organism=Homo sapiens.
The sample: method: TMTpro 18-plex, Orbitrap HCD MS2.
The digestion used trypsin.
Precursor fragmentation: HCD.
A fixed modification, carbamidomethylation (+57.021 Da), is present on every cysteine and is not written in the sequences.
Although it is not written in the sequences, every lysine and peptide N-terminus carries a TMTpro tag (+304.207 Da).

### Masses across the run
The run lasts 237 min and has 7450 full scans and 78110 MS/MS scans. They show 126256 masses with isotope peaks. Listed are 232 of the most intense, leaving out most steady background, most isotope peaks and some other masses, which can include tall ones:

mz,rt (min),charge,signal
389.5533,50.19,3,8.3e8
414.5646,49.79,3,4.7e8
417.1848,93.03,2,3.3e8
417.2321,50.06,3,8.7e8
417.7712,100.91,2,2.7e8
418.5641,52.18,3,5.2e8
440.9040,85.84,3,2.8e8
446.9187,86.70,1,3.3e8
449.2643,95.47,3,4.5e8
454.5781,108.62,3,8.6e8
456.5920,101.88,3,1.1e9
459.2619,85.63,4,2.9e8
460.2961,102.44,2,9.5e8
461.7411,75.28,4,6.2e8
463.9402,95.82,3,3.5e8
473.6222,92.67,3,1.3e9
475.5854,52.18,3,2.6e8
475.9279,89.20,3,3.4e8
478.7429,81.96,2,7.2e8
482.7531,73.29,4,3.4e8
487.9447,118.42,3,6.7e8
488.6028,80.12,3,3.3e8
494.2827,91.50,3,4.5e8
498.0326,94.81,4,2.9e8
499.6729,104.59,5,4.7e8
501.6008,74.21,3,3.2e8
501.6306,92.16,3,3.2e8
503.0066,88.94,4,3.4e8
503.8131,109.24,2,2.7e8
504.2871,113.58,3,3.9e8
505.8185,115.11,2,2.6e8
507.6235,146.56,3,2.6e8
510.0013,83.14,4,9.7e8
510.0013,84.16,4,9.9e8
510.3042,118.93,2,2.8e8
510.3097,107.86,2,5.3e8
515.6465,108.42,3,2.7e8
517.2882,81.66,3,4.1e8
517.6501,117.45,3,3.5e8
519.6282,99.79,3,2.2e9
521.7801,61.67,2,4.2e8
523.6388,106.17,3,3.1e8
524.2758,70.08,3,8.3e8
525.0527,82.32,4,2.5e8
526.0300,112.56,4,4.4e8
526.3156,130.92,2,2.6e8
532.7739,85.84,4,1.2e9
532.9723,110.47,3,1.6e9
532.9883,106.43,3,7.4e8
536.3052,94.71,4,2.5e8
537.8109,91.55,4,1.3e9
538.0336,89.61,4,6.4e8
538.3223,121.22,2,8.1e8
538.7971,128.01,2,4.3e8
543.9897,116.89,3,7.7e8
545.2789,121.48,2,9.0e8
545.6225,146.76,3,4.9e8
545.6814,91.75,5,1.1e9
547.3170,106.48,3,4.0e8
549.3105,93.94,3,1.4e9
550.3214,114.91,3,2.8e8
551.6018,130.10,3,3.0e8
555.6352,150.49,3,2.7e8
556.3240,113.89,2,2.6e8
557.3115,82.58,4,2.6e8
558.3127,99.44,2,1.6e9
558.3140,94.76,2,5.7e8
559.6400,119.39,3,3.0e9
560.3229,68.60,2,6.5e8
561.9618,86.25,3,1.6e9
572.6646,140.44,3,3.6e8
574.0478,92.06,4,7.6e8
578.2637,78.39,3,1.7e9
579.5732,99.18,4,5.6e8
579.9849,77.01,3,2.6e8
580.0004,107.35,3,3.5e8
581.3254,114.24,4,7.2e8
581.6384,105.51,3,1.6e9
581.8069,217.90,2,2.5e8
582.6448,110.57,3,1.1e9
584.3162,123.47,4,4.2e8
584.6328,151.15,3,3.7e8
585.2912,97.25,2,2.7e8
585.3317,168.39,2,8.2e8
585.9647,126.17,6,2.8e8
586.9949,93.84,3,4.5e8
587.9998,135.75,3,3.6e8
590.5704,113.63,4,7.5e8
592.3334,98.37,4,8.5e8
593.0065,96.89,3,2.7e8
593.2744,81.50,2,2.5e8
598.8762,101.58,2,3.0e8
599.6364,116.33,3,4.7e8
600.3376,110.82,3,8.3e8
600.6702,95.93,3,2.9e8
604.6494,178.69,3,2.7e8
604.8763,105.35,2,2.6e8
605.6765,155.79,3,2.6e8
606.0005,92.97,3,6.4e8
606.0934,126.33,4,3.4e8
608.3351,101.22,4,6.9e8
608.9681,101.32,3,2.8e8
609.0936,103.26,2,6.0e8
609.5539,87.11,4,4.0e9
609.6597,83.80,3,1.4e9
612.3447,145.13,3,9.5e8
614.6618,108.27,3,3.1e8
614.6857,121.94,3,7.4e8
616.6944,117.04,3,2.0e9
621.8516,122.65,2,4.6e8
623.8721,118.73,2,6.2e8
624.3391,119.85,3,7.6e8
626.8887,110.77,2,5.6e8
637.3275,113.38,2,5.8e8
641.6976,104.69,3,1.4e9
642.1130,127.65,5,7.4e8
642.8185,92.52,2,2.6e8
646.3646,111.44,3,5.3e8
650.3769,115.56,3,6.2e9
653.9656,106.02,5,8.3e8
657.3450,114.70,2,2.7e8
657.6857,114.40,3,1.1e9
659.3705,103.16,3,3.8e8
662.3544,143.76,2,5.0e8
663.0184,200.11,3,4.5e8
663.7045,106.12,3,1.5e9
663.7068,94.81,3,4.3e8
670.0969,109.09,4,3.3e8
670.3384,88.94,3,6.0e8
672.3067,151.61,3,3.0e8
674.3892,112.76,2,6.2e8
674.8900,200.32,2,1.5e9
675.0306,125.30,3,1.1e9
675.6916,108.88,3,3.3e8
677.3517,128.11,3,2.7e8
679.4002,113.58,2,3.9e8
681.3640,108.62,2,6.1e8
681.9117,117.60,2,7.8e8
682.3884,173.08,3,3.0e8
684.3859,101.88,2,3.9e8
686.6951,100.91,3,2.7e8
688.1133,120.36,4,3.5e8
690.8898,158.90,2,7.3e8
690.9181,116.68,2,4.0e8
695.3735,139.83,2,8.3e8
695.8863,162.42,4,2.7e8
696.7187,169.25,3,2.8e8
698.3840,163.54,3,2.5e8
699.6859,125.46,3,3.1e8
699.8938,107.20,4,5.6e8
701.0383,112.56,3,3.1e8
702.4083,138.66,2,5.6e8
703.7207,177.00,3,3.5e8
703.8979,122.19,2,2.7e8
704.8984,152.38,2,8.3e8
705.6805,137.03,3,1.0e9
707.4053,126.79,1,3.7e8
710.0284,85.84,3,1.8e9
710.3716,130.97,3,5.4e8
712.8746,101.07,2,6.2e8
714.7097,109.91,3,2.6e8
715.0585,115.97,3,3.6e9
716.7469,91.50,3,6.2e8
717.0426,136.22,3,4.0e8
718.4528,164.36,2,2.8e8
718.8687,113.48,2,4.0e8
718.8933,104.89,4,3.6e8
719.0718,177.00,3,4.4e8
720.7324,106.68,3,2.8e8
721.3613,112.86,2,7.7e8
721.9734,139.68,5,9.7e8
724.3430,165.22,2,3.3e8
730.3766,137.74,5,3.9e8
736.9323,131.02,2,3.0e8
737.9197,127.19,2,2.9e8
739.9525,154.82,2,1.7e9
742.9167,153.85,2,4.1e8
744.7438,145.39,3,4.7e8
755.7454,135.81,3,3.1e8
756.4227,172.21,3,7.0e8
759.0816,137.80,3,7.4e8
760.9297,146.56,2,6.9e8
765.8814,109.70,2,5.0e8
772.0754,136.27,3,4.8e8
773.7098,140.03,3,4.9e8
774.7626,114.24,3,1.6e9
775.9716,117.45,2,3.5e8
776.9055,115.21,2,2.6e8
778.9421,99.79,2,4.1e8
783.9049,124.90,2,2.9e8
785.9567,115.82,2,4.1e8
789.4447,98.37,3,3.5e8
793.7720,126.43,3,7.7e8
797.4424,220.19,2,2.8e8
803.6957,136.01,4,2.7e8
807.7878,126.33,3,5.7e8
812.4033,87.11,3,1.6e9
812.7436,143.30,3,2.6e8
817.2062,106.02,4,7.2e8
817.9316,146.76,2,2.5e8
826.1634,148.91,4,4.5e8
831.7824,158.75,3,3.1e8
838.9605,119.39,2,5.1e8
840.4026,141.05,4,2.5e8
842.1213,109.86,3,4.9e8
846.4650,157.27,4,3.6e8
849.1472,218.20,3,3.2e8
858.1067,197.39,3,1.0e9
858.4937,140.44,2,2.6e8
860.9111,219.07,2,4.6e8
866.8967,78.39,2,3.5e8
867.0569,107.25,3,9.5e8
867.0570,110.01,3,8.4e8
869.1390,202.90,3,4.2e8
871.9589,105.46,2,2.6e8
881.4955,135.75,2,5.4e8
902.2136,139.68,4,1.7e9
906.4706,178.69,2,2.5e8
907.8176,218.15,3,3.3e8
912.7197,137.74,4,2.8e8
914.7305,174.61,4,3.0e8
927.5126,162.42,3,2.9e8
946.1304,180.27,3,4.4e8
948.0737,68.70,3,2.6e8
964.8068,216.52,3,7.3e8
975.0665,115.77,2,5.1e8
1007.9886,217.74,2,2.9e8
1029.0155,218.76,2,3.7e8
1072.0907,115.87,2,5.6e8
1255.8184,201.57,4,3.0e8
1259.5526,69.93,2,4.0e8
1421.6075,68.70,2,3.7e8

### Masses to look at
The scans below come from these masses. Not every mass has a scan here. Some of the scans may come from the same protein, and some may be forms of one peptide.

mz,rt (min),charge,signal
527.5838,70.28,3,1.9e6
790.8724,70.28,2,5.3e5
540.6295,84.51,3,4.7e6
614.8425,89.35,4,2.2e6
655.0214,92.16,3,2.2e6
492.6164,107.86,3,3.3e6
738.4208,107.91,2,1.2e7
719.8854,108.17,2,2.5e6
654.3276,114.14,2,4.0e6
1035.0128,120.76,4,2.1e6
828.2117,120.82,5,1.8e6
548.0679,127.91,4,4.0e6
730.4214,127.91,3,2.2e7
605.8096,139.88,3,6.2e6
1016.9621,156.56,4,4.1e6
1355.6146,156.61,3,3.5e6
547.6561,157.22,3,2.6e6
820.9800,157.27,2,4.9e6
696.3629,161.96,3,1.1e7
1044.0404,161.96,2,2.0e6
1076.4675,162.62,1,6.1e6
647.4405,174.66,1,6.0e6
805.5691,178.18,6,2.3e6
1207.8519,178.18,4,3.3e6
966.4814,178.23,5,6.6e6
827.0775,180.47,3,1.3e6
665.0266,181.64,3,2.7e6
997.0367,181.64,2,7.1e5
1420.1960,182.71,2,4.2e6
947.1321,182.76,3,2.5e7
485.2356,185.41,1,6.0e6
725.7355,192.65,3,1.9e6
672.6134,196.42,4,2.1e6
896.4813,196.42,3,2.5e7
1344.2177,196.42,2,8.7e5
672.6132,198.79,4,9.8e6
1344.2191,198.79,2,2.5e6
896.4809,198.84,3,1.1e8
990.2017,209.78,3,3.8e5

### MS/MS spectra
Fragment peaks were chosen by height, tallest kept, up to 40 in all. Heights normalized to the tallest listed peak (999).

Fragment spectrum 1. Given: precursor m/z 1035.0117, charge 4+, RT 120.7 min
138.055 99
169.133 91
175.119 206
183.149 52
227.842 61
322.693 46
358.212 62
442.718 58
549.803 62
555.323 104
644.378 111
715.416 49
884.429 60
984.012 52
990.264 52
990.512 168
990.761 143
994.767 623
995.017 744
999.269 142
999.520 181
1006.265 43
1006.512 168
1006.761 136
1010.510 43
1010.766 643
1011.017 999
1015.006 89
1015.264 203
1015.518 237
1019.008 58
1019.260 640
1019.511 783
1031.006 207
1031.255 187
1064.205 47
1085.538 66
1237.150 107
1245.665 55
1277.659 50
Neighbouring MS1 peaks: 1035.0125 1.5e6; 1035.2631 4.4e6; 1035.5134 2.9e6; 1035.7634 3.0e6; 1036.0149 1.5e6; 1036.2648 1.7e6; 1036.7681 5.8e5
Peak assignments:
y1 +R	175.119
y5	555.323
y10²⁺	549.803
b5	884.429
b5²⁺	442.718
b3-H3PO4	644.378
b3-H3PO4²⁺	322.693
b4-H3PO4	715.416
b4-H3PO4²⁺	358.212
precursor-H3PO4⁴⁺	1010.510
precursor-CH4SO⁴⁺	1019.008
Assignment: RNS[+79.9663]AAPVENCTPLSSVSRPLQM[+15.9949]NETTANRPSPVR, 60%

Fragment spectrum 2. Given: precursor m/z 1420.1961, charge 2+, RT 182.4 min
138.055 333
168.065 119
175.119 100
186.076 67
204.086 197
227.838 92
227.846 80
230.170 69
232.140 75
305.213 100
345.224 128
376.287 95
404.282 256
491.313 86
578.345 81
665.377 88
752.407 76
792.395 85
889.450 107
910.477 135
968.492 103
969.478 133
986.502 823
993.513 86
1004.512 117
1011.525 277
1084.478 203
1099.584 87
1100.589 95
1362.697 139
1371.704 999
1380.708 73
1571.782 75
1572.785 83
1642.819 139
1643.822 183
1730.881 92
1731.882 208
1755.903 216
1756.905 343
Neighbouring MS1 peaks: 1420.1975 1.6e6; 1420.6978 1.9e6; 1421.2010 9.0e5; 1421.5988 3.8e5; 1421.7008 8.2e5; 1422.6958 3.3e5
Peak assignments:
y1 +R	175.119
y2 +G	232.140
y3 +L	345.224
y10	1084.478
b1 +V	404.282
b2 +S	491.313
b3 +S	578.345
b4 +S	665.377
b5 +S	752.407
b7 +GT	910.477
b8 +T	1011.525
b14	1571.782
b15 +A	1642.819
b16 +L	1755.903
y8-H3PO4	792.395
y9-H3PO4	889.450
y10-H3PO4	986.502
y11-H3PO4	1099.584
y18-H3PO4	1730.881
b8-H2O	993.513
a1	376.287
intact tag	305.213
y11-H3PO4 13C	1100.589
b14 13C	1572.785
b15 13C	1643.822
b16 13C	1756.905
Assignment: VSSSSGTTPFSSAAALPPGSYAS[+79.9663]LGR, 60%; VSSSSGTTPFSSAAALPPGS[+79.9663]YASLGR, 40%

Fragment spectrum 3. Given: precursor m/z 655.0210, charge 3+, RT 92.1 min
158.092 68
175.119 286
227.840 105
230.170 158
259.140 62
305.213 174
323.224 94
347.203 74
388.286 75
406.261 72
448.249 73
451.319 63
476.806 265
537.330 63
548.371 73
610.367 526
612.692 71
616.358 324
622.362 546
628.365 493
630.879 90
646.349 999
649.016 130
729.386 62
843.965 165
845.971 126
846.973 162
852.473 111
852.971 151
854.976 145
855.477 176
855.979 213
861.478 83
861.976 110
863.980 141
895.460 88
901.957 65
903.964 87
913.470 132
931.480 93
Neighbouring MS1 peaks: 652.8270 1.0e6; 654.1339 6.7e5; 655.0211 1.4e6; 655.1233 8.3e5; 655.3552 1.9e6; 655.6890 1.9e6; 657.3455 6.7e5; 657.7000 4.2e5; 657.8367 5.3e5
Peak assignments:
y1 +R	175.119
y3 +AT	347.203
y4 +T	448.249
y6 +PT	646.349
b1 +T	406.261
b3²⁺ +NK	476.806
y1-NH3	158.092
y2-NH3	259.140
y7-H3PO4	729.386
y9-H3PO4	913.470
b6-H3PO4²⁺	610.367
precursor-H3PO4³⁺	622.362
precursor-H2O³⁺	649.016
intact tag	305.213
Assignment: TNKPST[+79.9663]PTTATR, 95%

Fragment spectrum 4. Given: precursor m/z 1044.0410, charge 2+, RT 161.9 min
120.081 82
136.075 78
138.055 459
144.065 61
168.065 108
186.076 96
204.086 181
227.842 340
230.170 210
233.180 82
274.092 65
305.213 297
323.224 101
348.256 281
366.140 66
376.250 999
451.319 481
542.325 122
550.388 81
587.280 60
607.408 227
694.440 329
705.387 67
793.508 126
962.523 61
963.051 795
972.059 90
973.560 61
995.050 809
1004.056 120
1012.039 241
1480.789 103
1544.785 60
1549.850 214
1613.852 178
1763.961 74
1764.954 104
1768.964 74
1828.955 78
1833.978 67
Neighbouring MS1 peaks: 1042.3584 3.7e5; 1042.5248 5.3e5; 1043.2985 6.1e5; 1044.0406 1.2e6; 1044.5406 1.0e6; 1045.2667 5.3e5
Peak assignments:
y1 +K	451.319
y2 +V	550.388
y3 +G	607.408
y4 +S	694.440
y5 +V	793.508
b1 +A	376.250
y13-H3PO4	1613.852
b3-H3PO4	542.325
b4-H3PO4	705.387
b7-H3PO4	962.523
a1	348.256
precursor-H3PO4²⁺	995.050
precursor-CH4SO²⁺	1012.039
imm(Y)	136.075
intact tag	305.213
Assignment: APS[+79.9663]YSGLSM[+15.9949]VSGVK, 85%; APSYS[+79.9663]GLSM[+15.9949]VSGVK, 15%

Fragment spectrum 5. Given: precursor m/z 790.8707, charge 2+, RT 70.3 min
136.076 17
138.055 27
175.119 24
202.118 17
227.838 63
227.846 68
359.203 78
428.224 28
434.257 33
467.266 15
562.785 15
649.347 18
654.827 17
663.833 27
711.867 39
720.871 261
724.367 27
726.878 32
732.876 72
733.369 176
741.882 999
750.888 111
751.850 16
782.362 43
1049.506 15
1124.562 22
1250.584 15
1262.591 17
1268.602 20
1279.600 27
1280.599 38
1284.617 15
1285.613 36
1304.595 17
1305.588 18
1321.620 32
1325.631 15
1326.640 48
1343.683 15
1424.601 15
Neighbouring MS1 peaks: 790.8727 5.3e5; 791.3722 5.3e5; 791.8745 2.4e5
Peak assignments:
y1 +R	175.119
y3 +PS	359.203
b1 +E	434.257
b3 +QS	649.347
y4-H3PO4	428.224
y9-H3PO4	1049.506
b7-H3PO4	1124.562
b7-H3PO4²⁺	562.785
b9-H3PO4²⁺	654.827
precursor-H3PO4²⁺	741.882
precursor-NH3²⁺	782.362
imm(Y)	136.076
Assignment: EQSYSRS[+79.9663]PSR, 95%

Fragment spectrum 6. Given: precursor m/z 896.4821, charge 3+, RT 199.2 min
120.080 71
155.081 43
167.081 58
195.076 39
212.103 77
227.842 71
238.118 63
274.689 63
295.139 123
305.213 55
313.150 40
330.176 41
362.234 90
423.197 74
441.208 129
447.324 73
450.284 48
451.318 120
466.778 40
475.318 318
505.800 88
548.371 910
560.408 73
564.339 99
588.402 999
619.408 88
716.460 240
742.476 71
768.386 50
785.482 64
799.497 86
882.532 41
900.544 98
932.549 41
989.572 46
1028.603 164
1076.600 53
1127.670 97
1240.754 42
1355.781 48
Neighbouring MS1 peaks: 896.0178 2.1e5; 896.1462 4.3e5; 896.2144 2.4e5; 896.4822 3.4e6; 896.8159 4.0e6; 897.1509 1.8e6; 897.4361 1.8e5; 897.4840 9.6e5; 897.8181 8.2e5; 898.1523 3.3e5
Peak assignments:
y1 +K	451.318
y2 +P	548.371
y2²⁺	274.689
y3 +A	619.408
y4 +P	716.460
b1 +G	362.234
b2 +L	475.318
b3 +L	588.402
b5 +PG	742.476
b6 +G	799.497
b7 +T	900.544
b8 +Q	1028.603
b9 +V	1127.670
b10 +L	1240.754
b11 +D	1355.781
y5-H3PO4	785.482
y6-H3PO4	932.549
y6-H3PO4²⁺	466.778
y7-H3PO4	989.572
y8-H3PO4	1076.600
b7-H2O	882.532
a2	447.324
a3	560.408
PG internal	155.081
PGG internal	212.103
PGGT internal	313.150
PGGTQ internal	441.208
imm(F)	120.080
intact tag	305.213
Assignment: GLLPGGTQVLDGTSGFS[+79.9663]PAPK, 99%

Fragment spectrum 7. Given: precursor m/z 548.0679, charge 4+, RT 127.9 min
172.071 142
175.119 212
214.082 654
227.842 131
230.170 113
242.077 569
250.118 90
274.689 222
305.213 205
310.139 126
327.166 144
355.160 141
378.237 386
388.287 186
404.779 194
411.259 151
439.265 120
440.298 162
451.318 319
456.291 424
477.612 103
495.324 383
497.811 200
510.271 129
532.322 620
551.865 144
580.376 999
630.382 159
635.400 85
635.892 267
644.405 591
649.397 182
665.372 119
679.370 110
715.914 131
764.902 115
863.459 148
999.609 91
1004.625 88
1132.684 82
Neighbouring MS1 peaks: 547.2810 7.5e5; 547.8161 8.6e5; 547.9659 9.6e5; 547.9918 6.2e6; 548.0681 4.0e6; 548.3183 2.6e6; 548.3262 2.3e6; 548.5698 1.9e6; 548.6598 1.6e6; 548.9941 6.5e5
Peak assignments:
y1 +K	451.318
y2²⁺ +P	274.689
b2²⁺ +AK	404.779
b3²⁺ +A	440.298
b4²⁺ +D	497.811
b7²⁺ +S[+79.9663]PV	679.370
b9²⁺ +NG	764.902
b5-H3PO4²⁺	532.322
b7-H3PO4²⁺	630.382
b9-H3PO4²⁺	715.914
intact tag	305.213
Assignment: AKADS[+79.9663]PVNGLPK, 99%

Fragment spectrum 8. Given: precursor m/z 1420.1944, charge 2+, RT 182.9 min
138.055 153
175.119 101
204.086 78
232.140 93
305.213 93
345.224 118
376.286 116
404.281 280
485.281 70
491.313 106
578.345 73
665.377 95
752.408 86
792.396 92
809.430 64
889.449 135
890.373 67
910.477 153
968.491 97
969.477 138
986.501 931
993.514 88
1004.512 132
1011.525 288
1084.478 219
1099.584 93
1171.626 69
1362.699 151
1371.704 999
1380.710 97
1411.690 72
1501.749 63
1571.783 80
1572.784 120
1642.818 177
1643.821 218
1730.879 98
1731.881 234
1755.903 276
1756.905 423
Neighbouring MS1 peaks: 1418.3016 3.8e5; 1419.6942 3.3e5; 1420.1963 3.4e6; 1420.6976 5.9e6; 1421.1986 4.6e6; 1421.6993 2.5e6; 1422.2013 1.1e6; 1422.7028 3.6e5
Peak assignments:
y1 +R	175.119
y2 +G	232.140
y3 +L	345.224
y8	890.373
y10 +PP	1084.478
b1 +V	404.281
b2 +S	491.313
b3 +S	578.345
b4 +S	665.377
b5 +S	752.408
b6 +G	809.430
b7 +T	910.477
b8 +T	1011.525
b14	1571.783
b15 +A	1642.818
b16 +L	1755.903
y5-H3PO4	485.281
y8-H3PO4	792.396
y9-H3PO4	889.449
y10-H3PO4	986.501
y11-H3PO4	1099.584
y18-H3PO4	1730.879
b8-H2O	993.514
a1	376.286
precursor-NH3²⁺	1411.690
intact tag	305.213
b14 13C	1572.784
b15 13C	1643.821
b16 13C	1756.905
Assignment: VSSSSGTTPFSSAAALPPGSYAS[+79.9663]LGR, 90%; VSSSSGTTPFSSAAALPPGS[+79.9663]YASLGR, 5%

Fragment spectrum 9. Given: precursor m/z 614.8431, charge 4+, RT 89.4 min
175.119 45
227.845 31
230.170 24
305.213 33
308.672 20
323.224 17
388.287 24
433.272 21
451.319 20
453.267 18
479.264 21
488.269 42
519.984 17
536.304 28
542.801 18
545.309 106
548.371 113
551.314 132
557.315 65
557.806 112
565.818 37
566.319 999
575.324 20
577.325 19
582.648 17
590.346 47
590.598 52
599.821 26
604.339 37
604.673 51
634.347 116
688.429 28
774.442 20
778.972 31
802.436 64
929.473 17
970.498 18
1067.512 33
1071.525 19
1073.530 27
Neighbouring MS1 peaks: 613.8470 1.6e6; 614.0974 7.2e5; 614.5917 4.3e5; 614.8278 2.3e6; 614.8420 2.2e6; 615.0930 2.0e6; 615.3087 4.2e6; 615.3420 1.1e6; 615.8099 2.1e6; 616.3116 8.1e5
Peak assignments:
y1 +K	451.319
y2 +P	548.371
b1 +Q	433.272
b3 +GS	577.325
b4 +G	634.347
b6 +PA	802.436
y4-H3PO4	688.429
y9-H3PO4²⁺	778.972
a6	774.442
precursor-H3PO4⁴⁺	590.346
intact tag	305.213
precursor-H3PO4⁴⁺ 13C	590.598
Assignment: QGSGPAPTTHKGT[+79.9663]PK, 75%; QGSGPAPTT[+79.9663]HKGTPK, 10%; QGSGPAPT[+79.9663]THKGTPK, 10%

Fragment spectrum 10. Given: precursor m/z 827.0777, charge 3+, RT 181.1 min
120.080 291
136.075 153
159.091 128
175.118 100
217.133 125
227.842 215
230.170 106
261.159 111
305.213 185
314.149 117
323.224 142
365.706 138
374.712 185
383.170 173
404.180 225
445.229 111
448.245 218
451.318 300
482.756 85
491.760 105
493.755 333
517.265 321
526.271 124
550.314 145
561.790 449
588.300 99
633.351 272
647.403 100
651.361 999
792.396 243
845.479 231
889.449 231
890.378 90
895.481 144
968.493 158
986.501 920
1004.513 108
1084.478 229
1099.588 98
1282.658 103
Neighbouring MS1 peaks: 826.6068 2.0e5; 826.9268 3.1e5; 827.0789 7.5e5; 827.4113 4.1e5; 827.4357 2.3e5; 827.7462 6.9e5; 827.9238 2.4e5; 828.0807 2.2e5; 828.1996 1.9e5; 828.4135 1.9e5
Peak assignments:
y1 +R	175.118
y8	890.378
y10 +PP	1084.478
b3 +SGT	550.314
b4 +T	651.361
b6 +PF	895.481
b11	1282.658
y8-H3PO4	792.396
y9-H3PO4	889.449
y9-H3PO4²⁺	445.229
y10-H3PO4	986.501
y10-H3PO4²⁺	493.755
y11-H3PO4	1099.588
b4-H2O	633.351
imm(F)	120.080
imm(Y)	136.075
intact tag	305.213
Assignment: SGTTPFSSAAALPPGSYAS[+79.9663]LGR, 50%; SGTTPFSSAAALPPGS[+79.9663]YASLGR, 40%

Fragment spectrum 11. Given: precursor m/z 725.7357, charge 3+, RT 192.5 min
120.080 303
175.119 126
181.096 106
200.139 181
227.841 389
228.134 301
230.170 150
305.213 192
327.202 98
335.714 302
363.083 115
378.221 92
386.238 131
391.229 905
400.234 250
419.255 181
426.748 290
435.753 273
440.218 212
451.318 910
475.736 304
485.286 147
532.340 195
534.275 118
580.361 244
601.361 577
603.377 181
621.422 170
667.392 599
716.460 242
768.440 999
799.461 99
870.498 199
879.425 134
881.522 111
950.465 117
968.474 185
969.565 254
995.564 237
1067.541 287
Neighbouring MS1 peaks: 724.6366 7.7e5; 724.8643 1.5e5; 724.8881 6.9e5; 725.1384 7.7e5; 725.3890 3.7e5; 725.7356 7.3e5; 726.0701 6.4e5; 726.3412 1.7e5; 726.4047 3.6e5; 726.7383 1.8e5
Peak assignments:
y1 +K	451.318
y2 +E	580.361
y3 +S	667.392
y4 +T	768.440
y5 +I	881.522
y6 +N	995.564
b1 +N	419.255
b2 +L	532.340
b6	968.474
b7 +V	1067.541
b3-H3PO4	601.361
b5-H3PO4	799.461
b5-H2O	879.425
b6-H3PO4	870.498
b6-H2O	950.465
b7-H3PO4	969.565
IN-CO internal	200.139
IN internal	228.134
VIN internal	327.202
intact tag	305.213
Assignment: NLS[+79.9663]PTAVINITSEK, 99%

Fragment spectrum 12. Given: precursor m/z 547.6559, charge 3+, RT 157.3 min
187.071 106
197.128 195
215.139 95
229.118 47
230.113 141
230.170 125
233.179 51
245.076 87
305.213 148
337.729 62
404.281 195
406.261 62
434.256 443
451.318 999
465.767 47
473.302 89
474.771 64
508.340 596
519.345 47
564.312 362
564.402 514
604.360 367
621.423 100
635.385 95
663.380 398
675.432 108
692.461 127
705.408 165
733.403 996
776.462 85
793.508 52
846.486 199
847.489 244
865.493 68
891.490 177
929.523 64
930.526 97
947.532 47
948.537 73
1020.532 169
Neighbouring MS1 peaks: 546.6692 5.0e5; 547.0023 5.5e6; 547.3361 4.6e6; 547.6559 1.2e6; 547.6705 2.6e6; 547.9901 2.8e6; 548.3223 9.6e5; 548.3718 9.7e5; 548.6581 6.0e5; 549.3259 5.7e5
Peak assignments:
y1 +K	451.318
y2 +G	508.340
y3 +I	621.423
y5 +DE	865.493
b1 +V	404.281
b2 +C	564.312
b3 +V	663.380
b4 +I	776.462
b5 +D	891.490
b6 +E	1020.532
y5-H2O	847.489
a3	635.385
ID internal	229.118
DE internal	245.076
intact tag	305.213
Assignment: VCVIDEIGK, 99%

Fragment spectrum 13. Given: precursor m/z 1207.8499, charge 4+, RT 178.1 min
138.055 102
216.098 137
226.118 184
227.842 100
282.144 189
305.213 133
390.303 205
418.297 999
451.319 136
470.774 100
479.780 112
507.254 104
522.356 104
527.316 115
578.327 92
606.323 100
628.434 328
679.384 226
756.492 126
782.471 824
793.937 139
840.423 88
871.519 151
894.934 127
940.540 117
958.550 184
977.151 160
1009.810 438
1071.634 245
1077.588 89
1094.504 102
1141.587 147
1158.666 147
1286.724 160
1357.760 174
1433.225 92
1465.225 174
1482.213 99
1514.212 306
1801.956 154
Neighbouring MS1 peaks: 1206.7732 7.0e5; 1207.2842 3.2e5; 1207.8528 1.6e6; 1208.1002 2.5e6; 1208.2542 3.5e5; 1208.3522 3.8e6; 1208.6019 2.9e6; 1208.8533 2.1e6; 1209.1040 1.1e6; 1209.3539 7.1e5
Peak assignments:
y1 +K	451.319
y2 +A	522.356
y4 +PY	782.471
y7 +PM[+15.9949]D	1141.587
y17²⁺	1094.504
y25²⁺	1514.212
y25³⁺	1009.810
b1 +I	418.297
b3 +PI	628.434
b4 +Q	756.492
b5 +D	871.519
b6 +S	958.550
b7 +L	1071.634
b8 +S	1158.666
b9 +Q	1286.724
b10 +A	1357.760
b14	1801.956
y7-CH4SO	1077.588
y25-H3PO4²⁺	1465.225
y25-CH4SO²⁺	1482.213
b6-H2O	940.540
a1	390.303
SQ internal	216.098
QP internal	226.118
PPS internal	282.144
PPSPQ internal	507.254
PPSPQV internal	606.323
intact tag	305.213
Assignment: IPIQDSLSQAQTSQPPSPQVFSPGSSNSRPPS[+79.9663]PM[+15.9949]DPYAK, 50%; IPIQDSLSQAQTSQPPSPQVFSPGSSNS[+79.9663]RPPSPM[+15.9949]DPYAK, 10%; IPIQDSLSQAQTSQPPSPQVFSPGSS[+79.9663]NSRPPSPM[+15.9949]DPYAK, 10%; IPIQDSLSQAQTSQPPSPQVFSPGS[+79.9663]SNSRPPSPM[+15.9949]DPYAK, 10%

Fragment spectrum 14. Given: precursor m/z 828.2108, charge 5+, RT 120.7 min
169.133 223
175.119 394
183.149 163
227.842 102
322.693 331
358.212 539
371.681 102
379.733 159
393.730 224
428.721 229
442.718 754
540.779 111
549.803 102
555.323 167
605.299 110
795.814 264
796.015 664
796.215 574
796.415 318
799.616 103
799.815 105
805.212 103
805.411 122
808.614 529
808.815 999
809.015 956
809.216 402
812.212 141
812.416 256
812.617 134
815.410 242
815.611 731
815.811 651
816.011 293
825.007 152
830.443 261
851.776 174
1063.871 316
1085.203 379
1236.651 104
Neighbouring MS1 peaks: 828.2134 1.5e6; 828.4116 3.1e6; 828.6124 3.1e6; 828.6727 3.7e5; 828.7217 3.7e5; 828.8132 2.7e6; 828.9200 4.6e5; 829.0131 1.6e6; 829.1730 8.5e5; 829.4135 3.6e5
Peak assignments:
y1 +R	175.119
y5	555.323
y10²⁺	549.803
y23³⁺	851.776
y29³⁺	1085.203
b3²⁺ +RNS[+79.9663]	371.681
b5²⁺ +AA	442.718
b7²⁺ +PV	540.779
b8²⁺ +E	605.299
b3-H3PO4²⁺	322.693
b4-H3PO4²⁺	358.212
b5-H3PO4²⁺	393.730
precursor-H3PO4⁵⁺	808.614
precursor-CH4SO⁵⁺	815.410
precursor-H3PO4⁵⁺ 13C	808.815
precursor-H3PO4⁵⁺ 13C2	809.015
precursor-H3PO4⁵⁺ 13C3	809.216
precursor-CH4SO⁵⁺ 13C	815.611
precursor-CH4SO⁵⁺ 13C2	815.811
precursor-CH4SO⁵⁺ 13C3	816.011
Assignment: RNS[+79.9663]AAPVENCTPLSSVSRPLQM[+15.9949]NETTANRPSPVR, 90%

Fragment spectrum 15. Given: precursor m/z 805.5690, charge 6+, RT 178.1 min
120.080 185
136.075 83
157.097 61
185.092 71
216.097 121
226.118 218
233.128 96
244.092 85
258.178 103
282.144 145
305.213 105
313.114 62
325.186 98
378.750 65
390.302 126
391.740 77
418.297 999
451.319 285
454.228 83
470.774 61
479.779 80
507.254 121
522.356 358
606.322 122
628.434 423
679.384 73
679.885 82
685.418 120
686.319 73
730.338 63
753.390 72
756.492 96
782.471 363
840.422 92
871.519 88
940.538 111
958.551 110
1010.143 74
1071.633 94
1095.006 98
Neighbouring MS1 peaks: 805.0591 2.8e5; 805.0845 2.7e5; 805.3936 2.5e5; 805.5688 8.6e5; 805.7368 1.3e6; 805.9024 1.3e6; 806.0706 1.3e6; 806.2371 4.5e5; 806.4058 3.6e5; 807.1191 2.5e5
Peak assignments:
y1 +K	451.319
y2 +A	522.356
y3 +Y	685.418
y4 +P	782.471
y4²⁺	391.740
b1 +I	418.297
b3 +PI	628.434
b4 +Q	756.492
b5 +D	871.519
b6 +S	958.551
b7 +L	1071.633
b6-H2O	940.538
a1	390.302
PS-CO internal	157.097
PS internal	185.092
SQ internal	216.097
QP internal	226.118
QD internal	244.092
PPS internal	282.144
PQV internal	325.186
PIQD internal	454.228
PPSPQ internal	507.254
PPSPQV internal	606.322
imm(F)	120.080
imm(Y)	136.075
intact tag	305.213
Assignment: IPIQDSLSQAQTSQPPSPQVFSPGSSNSRPPS[+79.9663]PM[+15.9949]DPYAK, 25%; IPIQDSLSQAQTSQPPSPQVFS[+79.9663]PGSSNSRPPSPM[+15.9949]DPYAK, 20%; IPIQDSLSQAQTSQPPS[+79.9663]PQVFSPGSSNSRPPSPM[+15.9949]DPYAK, 20%; IPIQDSLSQAQTSQPPSPQVFSPGSSNS[+79.9663]RPPSPM[+15.9949]DPYAK, 5%

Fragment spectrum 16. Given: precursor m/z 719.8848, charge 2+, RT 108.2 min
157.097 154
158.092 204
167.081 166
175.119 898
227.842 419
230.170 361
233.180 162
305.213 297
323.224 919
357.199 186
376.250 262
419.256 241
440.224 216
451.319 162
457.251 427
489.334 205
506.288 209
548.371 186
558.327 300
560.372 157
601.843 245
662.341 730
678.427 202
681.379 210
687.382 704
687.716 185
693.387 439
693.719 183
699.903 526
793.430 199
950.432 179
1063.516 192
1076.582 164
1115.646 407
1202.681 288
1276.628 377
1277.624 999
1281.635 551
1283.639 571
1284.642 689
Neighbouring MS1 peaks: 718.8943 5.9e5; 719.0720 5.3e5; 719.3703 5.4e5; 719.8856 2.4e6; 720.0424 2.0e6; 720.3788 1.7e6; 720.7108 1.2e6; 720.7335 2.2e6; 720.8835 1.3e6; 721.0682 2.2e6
Peak assignments:
y1 +R	175.119
y8	950.432
y9 +L	1063.516
b1 +A	376.250
b2 +L	489.334
b3 +A	560.372
y1-NH3	158.092
intact tag	305.213
Assignment: ALACSSLQER, 90%

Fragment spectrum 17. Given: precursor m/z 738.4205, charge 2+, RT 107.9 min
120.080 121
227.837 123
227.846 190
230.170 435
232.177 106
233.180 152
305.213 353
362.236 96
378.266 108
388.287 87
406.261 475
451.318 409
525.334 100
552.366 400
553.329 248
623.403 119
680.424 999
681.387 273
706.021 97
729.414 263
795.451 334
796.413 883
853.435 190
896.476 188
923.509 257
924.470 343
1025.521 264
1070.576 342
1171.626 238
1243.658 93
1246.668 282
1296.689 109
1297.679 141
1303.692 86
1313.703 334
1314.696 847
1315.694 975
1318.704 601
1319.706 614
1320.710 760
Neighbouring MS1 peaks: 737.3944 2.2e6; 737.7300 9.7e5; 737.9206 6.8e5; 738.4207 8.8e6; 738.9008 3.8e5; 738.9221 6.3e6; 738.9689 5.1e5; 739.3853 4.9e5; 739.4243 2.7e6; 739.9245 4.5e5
Peak assignments:
y1 +K	451.318
y2 +T	552.366
y3 +A	623.403
y4 +G	680.424
y5 +D	795.451
y6 +Q	923.509
y7 +F	1070.576
b1 +T	406.261
b2 +F	553.329
b3 +Q	681.387
b4 +D	796.413
b5 +G	853.435
b6 +A	924.470
b7 +T	1025.521
a1	378.266
a2	525.334
a6	896.476
precursor-H2O²⁺	729.414
imm(F)	120.080
intact tag	305.213
Assignment: TFQDGATK, 99%

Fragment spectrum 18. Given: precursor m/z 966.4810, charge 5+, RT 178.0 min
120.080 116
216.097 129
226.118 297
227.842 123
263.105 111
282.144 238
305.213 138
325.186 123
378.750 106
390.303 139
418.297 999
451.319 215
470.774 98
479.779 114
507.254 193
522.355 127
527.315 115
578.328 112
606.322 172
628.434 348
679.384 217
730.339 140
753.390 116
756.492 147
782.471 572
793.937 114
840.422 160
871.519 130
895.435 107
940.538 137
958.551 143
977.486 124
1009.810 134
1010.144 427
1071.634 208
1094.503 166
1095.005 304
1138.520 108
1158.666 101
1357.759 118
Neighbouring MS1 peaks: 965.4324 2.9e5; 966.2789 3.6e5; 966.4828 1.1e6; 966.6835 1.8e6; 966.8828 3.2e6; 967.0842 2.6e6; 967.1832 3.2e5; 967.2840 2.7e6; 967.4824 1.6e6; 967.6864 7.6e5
Peak assignments:
y1 +K	451.319
y2 +A	522.355
y4 +PY	782.471
y17²⁺	1094.503
y25³⁺	1009.810
b1 +I	418.297
b3 +PI	628.434
b4 +Q	756.492
b5 +D	871.519
b6 +S	958.551
b7 +L	1071.634
b8 +S	1158.666
b10 +QA	1357.759
b6-H2O	940.538
a1	390.303
SQ internal	216.097
QP internal	226.118
PPS internal	282.144
PQV internal	325.186
PPSPQ internal	507.254
PPSPQV internal	606.322
imm(F)	120.080
intact tag	305.213
y25³⁺ 13C	1010.144
y17²⁺ 13C	1095.005
Assignment: IPIQDSLSQAQTSQPPSPQVFSPGSSNSRPPS[+79.9663]PM[+15.9949]DPYAK, 35%; IPIQDSLSQAQTSQPPSPQVFS[+79.9663]PGSSNSRPPSPM[+15.9949]DPYAK, 15%; IPIQDSLSQAQTSQPPS[+79.9663]PQVFSPGSSNSRPPSPM[+15.9949]DPYAK, 15%; IPIQDSLSQAQTSQPPSPQVFSPGSSNS[+79.9663]RPPSPM[+15.9949]DPYAK, 10%

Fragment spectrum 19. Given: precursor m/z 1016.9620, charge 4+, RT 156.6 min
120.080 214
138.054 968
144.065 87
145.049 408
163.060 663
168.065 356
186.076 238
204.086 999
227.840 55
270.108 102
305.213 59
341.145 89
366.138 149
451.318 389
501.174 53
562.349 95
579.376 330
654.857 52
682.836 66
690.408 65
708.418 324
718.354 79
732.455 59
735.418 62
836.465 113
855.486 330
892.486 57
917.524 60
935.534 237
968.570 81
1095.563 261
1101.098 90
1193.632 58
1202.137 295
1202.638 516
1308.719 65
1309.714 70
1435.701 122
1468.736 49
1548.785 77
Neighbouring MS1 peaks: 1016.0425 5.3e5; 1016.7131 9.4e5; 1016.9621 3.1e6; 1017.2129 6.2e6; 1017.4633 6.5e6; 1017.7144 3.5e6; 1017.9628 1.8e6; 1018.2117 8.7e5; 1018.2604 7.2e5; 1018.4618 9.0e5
Peak assignments: nothing assigned
Assignment: no peptide assigned

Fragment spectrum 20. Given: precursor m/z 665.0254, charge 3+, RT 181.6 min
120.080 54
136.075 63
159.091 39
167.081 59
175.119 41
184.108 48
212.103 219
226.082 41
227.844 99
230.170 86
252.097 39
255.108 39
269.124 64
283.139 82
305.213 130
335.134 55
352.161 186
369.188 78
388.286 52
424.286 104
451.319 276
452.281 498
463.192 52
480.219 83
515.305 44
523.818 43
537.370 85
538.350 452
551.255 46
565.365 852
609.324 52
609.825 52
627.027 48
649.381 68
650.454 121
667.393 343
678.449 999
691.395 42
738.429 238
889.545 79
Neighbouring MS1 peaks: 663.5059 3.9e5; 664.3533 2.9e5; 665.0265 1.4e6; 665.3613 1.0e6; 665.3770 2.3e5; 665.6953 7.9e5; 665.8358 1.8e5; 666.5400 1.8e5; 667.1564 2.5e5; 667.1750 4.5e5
Peak assignments:
y1 +K	451.319
y2 +S	538.350
y3 +E	667.393
y4 +A	738.429
b1 +F	452.281
b2 +L	565.365
b3 +I	678.449
b5 +PN	889.545
y3-H2O	649.381
y9-H3PO4²⁺	609.324
a1	424.286
a2	537.370
a3	650.454
PN-CO internal	184.108
PN internal	212.103
PNA internal	283.139
imm(F)	120.080
intact tag	305.213
y9-H3PO4²⁺ 13C	609.825
Assignment: FLIPNAS[+79.9663]QAESK, 99%

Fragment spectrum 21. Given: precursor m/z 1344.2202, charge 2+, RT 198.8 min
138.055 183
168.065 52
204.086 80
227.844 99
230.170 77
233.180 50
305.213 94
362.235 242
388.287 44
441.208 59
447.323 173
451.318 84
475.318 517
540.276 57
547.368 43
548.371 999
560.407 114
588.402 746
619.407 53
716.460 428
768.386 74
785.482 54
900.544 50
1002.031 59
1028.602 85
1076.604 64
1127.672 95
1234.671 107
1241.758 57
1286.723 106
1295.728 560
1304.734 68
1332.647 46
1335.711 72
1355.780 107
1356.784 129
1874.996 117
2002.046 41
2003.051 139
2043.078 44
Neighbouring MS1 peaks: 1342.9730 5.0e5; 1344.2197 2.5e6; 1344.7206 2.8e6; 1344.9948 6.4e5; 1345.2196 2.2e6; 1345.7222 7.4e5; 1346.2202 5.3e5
The same neutral mass as scan 6, at another charge and at about the same time. Shared peaks include that scan's b7, b8, b9, b11, y1, y2, y3 and y4.
Peak assignments:
y1 +K	451.318
y2 +P	548.371
y3 +A	619.407
y4 +P	716.460
y10	1332.647
b1 +G	362.235
b2 +L	475.318
b3 +L	588.402
b7	900.544
b8 +Q	1028.602
b9 +V	1127.672
b11 +LD	1355.780
y5-H3PO4	785.482
y8-H3PO4	1076.604
y10-H3PO4	1234.671
y18-H3PO4	2002.046
a2	447.323
a3	560.407
precursor-NH3²⁺	1335.711
PGGTQ internal	441.208
PGGTQV internal	540.276
intact tag	305.213
b11 13C	1356.784
Assignment: GLLPGGTQVLDGTSGFS[+79.9663]PAPK, 95%

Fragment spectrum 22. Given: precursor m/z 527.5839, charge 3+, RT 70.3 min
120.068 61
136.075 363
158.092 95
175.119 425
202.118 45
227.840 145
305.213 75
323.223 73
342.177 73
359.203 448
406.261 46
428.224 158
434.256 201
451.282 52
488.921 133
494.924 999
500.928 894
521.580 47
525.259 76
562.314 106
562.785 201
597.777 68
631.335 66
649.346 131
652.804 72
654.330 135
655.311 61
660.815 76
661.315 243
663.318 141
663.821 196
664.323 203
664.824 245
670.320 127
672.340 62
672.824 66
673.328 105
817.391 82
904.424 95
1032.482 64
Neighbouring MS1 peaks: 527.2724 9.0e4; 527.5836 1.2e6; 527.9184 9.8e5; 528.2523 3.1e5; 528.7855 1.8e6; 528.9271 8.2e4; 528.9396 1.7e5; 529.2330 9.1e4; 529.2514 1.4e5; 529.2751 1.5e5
The same neutral mass as scan 5, at another charge and at about the same time. Shared peaks include that scan's b1, b3, y1 and y3.
Peak assignments:
y1 +R	175.119
y3 +PS	359.203
b1 +E	434.256
b2 +Q	562.314
b3 +S	649.346
y1-NH3	158.092
y3-NH3	342.177
y4-H3PO4	428.224
y9-H3PO4²⁺	525.259
b3-H2O	631.335
b7-H3PO4²⁺	562.785
a1	406.261
precursor-H3PO4³⁺	494.924
precursor-H2O³⁺	521.580
imm(Y)	136.075
intact tag	305.213
Assignment: EQSYSRS[+79.9663]PSR, 95%

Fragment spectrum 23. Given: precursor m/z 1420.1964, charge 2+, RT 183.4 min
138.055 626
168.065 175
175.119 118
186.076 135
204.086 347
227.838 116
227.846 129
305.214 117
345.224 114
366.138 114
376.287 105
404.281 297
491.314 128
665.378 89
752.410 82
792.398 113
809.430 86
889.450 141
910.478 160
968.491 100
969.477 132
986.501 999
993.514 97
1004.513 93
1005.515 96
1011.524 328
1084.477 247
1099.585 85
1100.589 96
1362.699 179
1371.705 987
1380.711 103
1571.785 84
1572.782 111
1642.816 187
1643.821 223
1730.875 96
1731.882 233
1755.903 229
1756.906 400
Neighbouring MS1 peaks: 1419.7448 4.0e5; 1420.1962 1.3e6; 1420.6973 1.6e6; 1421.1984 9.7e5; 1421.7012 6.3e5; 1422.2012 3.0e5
Same precursor as scan 8. Shared peaks include scan 8's b7, b8, b14, b15, b16, y1, y3 and y10.
Peak assignments:
y1 +R	175.119
y3 +LG	345.224
y10	1084.477
b1 +V	404.281
b2 +S	491.314
b4 +SS	665.378
b5 +S	752.410
b6 +G	809.430
b7 +T	910.478
b8 +T	1011.524
b14	1571.785
b15 +A	1642.816
b16 +L	1755.903
y8-H3PO4	792.398
y9-H3PO4	889.450
y10-H3PO4	986.501
y11-H3PO4	1099.585
y18-H3PO4	1730.875
b8-H2O	993.514
a1	376.287
intact tag	305.214
y11-H3PO4 13C	1100.589
b14 13C	1572.782
b15 13C	1643.821
b16 13C	1756.906
Assignment: VSSSSGTTPFSSAAALPPGSYAS[+79.9663]LGR, 60%; VSSSSGTTPFSSAAALPPGS[+79.9663]YASLGR, 40%

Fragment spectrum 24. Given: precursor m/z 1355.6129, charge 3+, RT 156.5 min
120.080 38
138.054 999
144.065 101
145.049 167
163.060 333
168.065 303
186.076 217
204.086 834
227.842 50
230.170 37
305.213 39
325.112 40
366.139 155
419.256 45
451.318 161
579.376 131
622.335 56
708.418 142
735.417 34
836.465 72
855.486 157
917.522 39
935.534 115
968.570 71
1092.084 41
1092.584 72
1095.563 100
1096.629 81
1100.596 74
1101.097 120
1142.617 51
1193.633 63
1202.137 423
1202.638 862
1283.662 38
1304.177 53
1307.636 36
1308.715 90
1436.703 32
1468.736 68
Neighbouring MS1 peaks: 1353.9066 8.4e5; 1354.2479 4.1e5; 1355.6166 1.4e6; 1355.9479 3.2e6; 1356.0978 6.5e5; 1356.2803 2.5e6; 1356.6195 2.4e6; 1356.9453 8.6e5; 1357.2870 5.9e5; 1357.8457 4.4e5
Peak assignments:
y1 +K	451.318
y2 +Q	579.376
y3 +E	708.418
y4 +F	855.486
y5 +L	968.570
y7 +GA	1096.629
y9 +PD	1308.715
y10 +C	1468.736
b1 +N	419.256
HexNAc fragment	138.054
HexNAc fragment	144.065
HexNAc-2H2O	168.065
HexNAc-H2O	186.076
HexNAc	204.086
HexHexNAc	366.139
Y0²⁺	1100.596
Y1²⁺	1202.137
imm(F)	120.080
intact tag	305.213
Y0²⁺ 13C	1101.097
Y1²⁺ 13C	1202.638
Assignment: N[+1864.6342]LTVCPDGALFEQK, 90%

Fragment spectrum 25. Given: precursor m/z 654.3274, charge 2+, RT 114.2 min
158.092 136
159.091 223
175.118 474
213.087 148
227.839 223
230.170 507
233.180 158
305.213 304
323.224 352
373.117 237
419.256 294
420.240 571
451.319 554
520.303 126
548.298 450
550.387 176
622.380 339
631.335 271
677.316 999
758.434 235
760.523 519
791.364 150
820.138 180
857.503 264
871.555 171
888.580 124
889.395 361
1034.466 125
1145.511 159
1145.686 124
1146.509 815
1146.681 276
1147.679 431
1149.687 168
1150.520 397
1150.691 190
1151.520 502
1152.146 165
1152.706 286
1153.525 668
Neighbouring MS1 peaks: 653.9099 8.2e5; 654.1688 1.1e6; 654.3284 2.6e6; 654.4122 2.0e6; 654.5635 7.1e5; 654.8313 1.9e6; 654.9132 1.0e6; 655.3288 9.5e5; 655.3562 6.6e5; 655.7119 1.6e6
Peak assignments:
y1 +R	175.118
y5	677.316
y7 +PD	889.395
b1 +N	419.256
b3 +PD	631.335
b4 +C	791.364
b6 +WG	1034.466
y1-NH3	158.092
PDC internal	373.117
imm(W)	159.091
intact tag	305.213
Assignment: NPDCWGVR, 99%

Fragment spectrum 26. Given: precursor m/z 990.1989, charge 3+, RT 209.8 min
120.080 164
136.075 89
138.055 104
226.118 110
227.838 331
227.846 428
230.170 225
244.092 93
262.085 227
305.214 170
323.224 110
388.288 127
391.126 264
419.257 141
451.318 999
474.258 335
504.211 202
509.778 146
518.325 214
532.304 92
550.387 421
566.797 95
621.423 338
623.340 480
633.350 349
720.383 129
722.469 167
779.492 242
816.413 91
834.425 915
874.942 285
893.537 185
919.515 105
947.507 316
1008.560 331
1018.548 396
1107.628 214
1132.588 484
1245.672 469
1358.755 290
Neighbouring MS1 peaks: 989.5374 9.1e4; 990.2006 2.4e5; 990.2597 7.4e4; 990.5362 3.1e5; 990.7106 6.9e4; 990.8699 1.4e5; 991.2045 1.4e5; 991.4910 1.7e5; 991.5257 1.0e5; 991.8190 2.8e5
Peak assignments:
y1 +K	451.318
y2 +V	550.387
y3 +A	621.423
y4 +T	722.469
y5 +G	779.492
y6 +N	893.537
y7 +D	1008.560
y8 +V	1107.628
b1 +N	419.257
b2 +V	518.325
b3 +D	633.350
b4 +S	720.383
b5 +N	834.425
b6 +L	947.507
b7 +A	1018.548
b8 +N	1132.588
b9 +L	1245.672
b10 +I	1358.755
b5-H2O	816.413
a6	919.515
NE internal	244.092
M[+15.9949]N internal	262.085
M[+15.9949]NE internal	391.126
IM[+15.9949]NE internal	504.211
intact tag	305.214
Assignment: NVDSNLANLIM[+15.9949]NEIVDNGTAVK, 99%

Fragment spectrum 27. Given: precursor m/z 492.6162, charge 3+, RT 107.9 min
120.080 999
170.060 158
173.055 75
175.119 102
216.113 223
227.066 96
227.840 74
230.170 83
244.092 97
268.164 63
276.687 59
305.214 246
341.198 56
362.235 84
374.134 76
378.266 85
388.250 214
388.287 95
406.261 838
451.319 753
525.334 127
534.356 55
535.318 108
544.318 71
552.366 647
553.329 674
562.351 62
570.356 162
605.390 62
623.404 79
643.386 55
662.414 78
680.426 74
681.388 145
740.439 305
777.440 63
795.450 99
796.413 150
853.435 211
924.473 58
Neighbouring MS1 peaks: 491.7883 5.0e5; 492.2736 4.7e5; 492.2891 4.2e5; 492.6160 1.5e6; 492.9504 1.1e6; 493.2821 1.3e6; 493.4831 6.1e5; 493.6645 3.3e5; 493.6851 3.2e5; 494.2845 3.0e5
The same neutral mass as scan 17, in a different charge state and at about the same time. The peaks in common include that scan's b4, b5, b6, y1, y2, y3, y4 and y5.
Peak assignments:
y1 +K	451.319
y2 +T	552.366
y2²⁺	276.687
y3 +A	623.404
y4 +G	680.426
y5 +D	795.450
b1 +T	406.261
b2 +F	553.329
b3 +Q	681.388
b4 +D	796.413
b5 +G	853.435
b6 +A	924.473
y2-H2O	534.356
y3-H2O	605.390
y4-H2O	662.414
y5-H2O	777.440
b2-H2O	535.318
a1	378.266
a2	525.334
DG internal	173.055
QD internal	244.092
imm(F)	120.080
intact tag	305.214
Assignment: TFQDGATK, 99%

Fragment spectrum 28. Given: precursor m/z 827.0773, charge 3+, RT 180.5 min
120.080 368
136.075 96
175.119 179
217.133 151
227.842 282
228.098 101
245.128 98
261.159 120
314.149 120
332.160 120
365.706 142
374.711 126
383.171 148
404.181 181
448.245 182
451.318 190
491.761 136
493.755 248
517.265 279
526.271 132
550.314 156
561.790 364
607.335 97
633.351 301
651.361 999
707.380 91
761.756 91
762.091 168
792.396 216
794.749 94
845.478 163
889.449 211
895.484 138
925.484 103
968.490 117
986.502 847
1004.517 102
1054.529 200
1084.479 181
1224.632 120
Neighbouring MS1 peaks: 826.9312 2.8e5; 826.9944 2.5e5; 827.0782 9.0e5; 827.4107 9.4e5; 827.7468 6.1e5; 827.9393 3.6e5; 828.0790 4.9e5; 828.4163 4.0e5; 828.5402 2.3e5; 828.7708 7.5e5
Peak assignments:
y1 +R	175.119
y10	1084.479
b3 +SGT	550.314
b4 +T	651.361
b6 +PF	895.484
y8-H3PO4	792.396
y9-H3PO4	889.449
y10-H3PO4	986.502
y10-H3PO4²⁺	493.755
b4-H2O	633.351
PF-CO internal	217.133
PF internal	245.128
PFS-H2O internal	314.149
PFS internal	332.160
imm(F)	120.080
imm(Y)	136.075
Assignment: SGTTPFSSAAALPPGS[+79.9663]YASLGR, 45%; SGTTPFSSAAALPPGSYAS[+79.9663]LGR, 40%

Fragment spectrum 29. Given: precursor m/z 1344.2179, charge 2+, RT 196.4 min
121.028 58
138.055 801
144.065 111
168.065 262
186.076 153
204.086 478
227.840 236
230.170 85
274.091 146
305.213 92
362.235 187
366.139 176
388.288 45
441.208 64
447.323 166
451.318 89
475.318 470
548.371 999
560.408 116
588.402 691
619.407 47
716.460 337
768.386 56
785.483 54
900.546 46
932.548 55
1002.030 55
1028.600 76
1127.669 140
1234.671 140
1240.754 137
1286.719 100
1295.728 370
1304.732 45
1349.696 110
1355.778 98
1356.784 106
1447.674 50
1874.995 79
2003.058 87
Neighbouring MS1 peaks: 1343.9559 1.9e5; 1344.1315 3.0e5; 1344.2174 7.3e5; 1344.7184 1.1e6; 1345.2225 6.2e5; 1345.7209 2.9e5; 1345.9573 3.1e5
Same neutral mass as scan 6, at another charge, but 3 min earlier. The peaks in common include scan 6's b8, b9, b10, b11, y1, y2, y3 and y4.
Peak assignments:
y1 +K	451.318
y2 +P	548.371
y3 +A	619.407
y4 +P	716.460
y11	1447.674
b1 +G	362.235
b2 +L	475.318
b3 +L	588.402
b7	900.546
b8 +Q	1028.600
b9 +V	1127.669
b10 +L	1240.754
b11 +D	1355.778
y5-H3PO4	785.483
y6-H3PO4	932.548
y10-H3PO4	1234.671
y11-H3PO4	1349.696
a2	447.323
a3	560.408
PGGTQ internal	441.208
intact tag	305.213
b11 13C	1356.784
Assignment: GLLPGGTQVLDGTSGFS[+79.9663]PAPK, 98%

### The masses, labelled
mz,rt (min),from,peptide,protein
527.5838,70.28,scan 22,EQSYSRS[+79.9663]PSR,CCNL2
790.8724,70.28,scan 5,EQSYSRS[+79.9663]PSR,CCNL2
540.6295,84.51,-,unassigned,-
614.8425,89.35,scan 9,QGSGPAPTTHKGT[+79.9663]PK (site uncertain),SPAST
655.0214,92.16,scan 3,TNKPST[+79.9663]PTTATR,SPAST
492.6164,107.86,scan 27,TFQDGATK,CLASP1 (or a close relative)
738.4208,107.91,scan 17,TFQDGATK,CLASP1 (or a close relative)
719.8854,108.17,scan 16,ALACSSLQER,APBB2
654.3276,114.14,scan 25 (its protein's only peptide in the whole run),NPDCWGVR,CDCA7 (rests on one peptide)
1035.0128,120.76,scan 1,RNS[+79.9663]AAPVENCTPLSSVSRPLQM[+15.9949]NETTANRPSPVR (uncertain),"KMT2C, if the peptide is right"
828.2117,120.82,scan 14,RNS[+79.9663]AAPVENCTPLSSVSRPLQM[+15.9949]NETTANRPSPVR,KMT2C
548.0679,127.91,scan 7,AKADS[+79.9663]PVNGLPK,CCNL2
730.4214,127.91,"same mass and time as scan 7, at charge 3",AKADS[+79.9663]PVNGLPK,CCNL2
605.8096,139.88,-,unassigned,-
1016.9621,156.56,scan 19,unassigned,-
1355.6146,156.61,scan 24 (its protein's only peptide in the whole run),N[+1864.6342]LTVCPDGALFEQK,ATP1B3 (rests on one peptide)
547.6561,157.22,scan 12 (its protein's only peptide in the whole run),VCVIDEIGK,NTPCR (rests on one peptide)
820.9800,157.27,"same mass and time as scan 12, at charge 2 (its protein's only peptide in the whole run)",VCVIDEIGK,NTPCR (rests on one peptide)
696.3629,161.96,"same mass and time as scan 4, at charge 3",APS[+79.9663]YSGLSM[+15.9949]VSGVK (site uncertain),SPAST
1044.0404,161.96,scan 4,APS[+79.9663]YSGLSM[+15.9949]VSGVK (site uncertain),SPAST
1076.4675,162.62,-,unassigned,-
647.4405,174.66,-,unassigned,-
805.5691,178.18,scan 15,IPIQDSLSQAQTSQPPSPQVFSPGSSNSRPPS[+79.9663]PM[+15.9949]DPYAK (only a guess),"KMT2C, if the peptide is right"
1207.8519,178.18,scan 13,IPIQDSLSQAQTSQPPSPQVFSPGSSNSRPPS[+79.9663]PM[+15.9949]DPYAK (uncertain),"KMT2C, if the peptide is right"
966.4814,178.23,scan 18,IPIQDSLSQAQTSQPPSPQVFSPGSSNSRPPS[+79.9663]PM[+15.9949]DPYAK (only a guess),"KMT2C, if the peptide is right"
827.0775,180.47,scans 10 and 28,SGTTPFSSAAALPPGSYAS[+79.9663]LGR (site uncertain),CLASP1
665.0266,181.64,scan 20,FLIPNAS[+79.9663]QAESK,YWHAZ
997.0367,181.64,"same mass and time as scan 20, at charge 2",FLIPNAS[+79.9663]QAESK,YWHAZ
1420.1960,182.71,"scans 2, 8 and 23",VSSSSGTTPFSSAAALPPGSYAS[+79.9663]LGR (site uncertain),CLASP1
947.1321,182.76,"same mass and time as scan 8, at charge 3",VSSSSGTTPFSSAAALPPGSYAS[+79.9663]LGR (site uncertain),CLASP1
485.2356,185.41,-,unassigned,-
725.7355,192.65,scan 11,NLS[+79.9663]PTAVINITSEK,APBB2
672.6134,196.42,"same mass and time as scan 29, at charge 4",GLLPGGTQVLDGTSGFS[+79.9663]PAPK,CCNL2
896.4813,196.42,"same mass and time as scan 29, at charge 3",GLLPGGTQVLDGTSGFS[+79.9663]PAPK,CCNL2
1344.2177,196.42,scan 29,GLLPGGTQVLDGTSGFS[+79.9663]PAPK,CCNL2
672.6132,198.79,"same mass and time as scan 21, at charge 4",GLLPGGTQVLDGTSGFS[+79.9663]PAPK,CCNL2
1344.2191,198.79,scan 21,GLLPGGTQVLDGTSGFS[+79.9663]PAPK,CCNL2
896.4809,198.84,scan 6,GLLPGGTQVLDGTSGFS[+79.9663]PAPK,CCNL2
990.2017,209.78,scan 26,NVDSNLANLIM[+15.9949]NEIVDNGTAVK,SPAST

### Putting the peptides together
- Scans 2, 8, 10, 17, 23, 27 and 28: 3 peptides of CLIP-associating protein 1 (CLASP1, Q7Z460). These scans cover residues 614-639 and 1068-1075 of its 1538 residues. 1 of the peptides could also come from a close relative.
- Scans 3, 4, 9 and 26: 4 peptides of Spastin (SPAST, Q9UBP0). These scans cover residues 266-294, 298-309 and 319-340 of its 616 residues.
- Scans 5, 6, 7, 21, 22 and 29: 3 peptides of Cyclin-L2 (CCNL2, Q96S94). These scans cover residues 314-334, 365-376 and 388-397 of its 520 residues.
- Scans 11 and 16: 2 peptides of Amyloid beta precursor protein binding family B member 2 (APBB2, Q92870). These scans cover residues 121-134 and 557-566 of its 758 residues.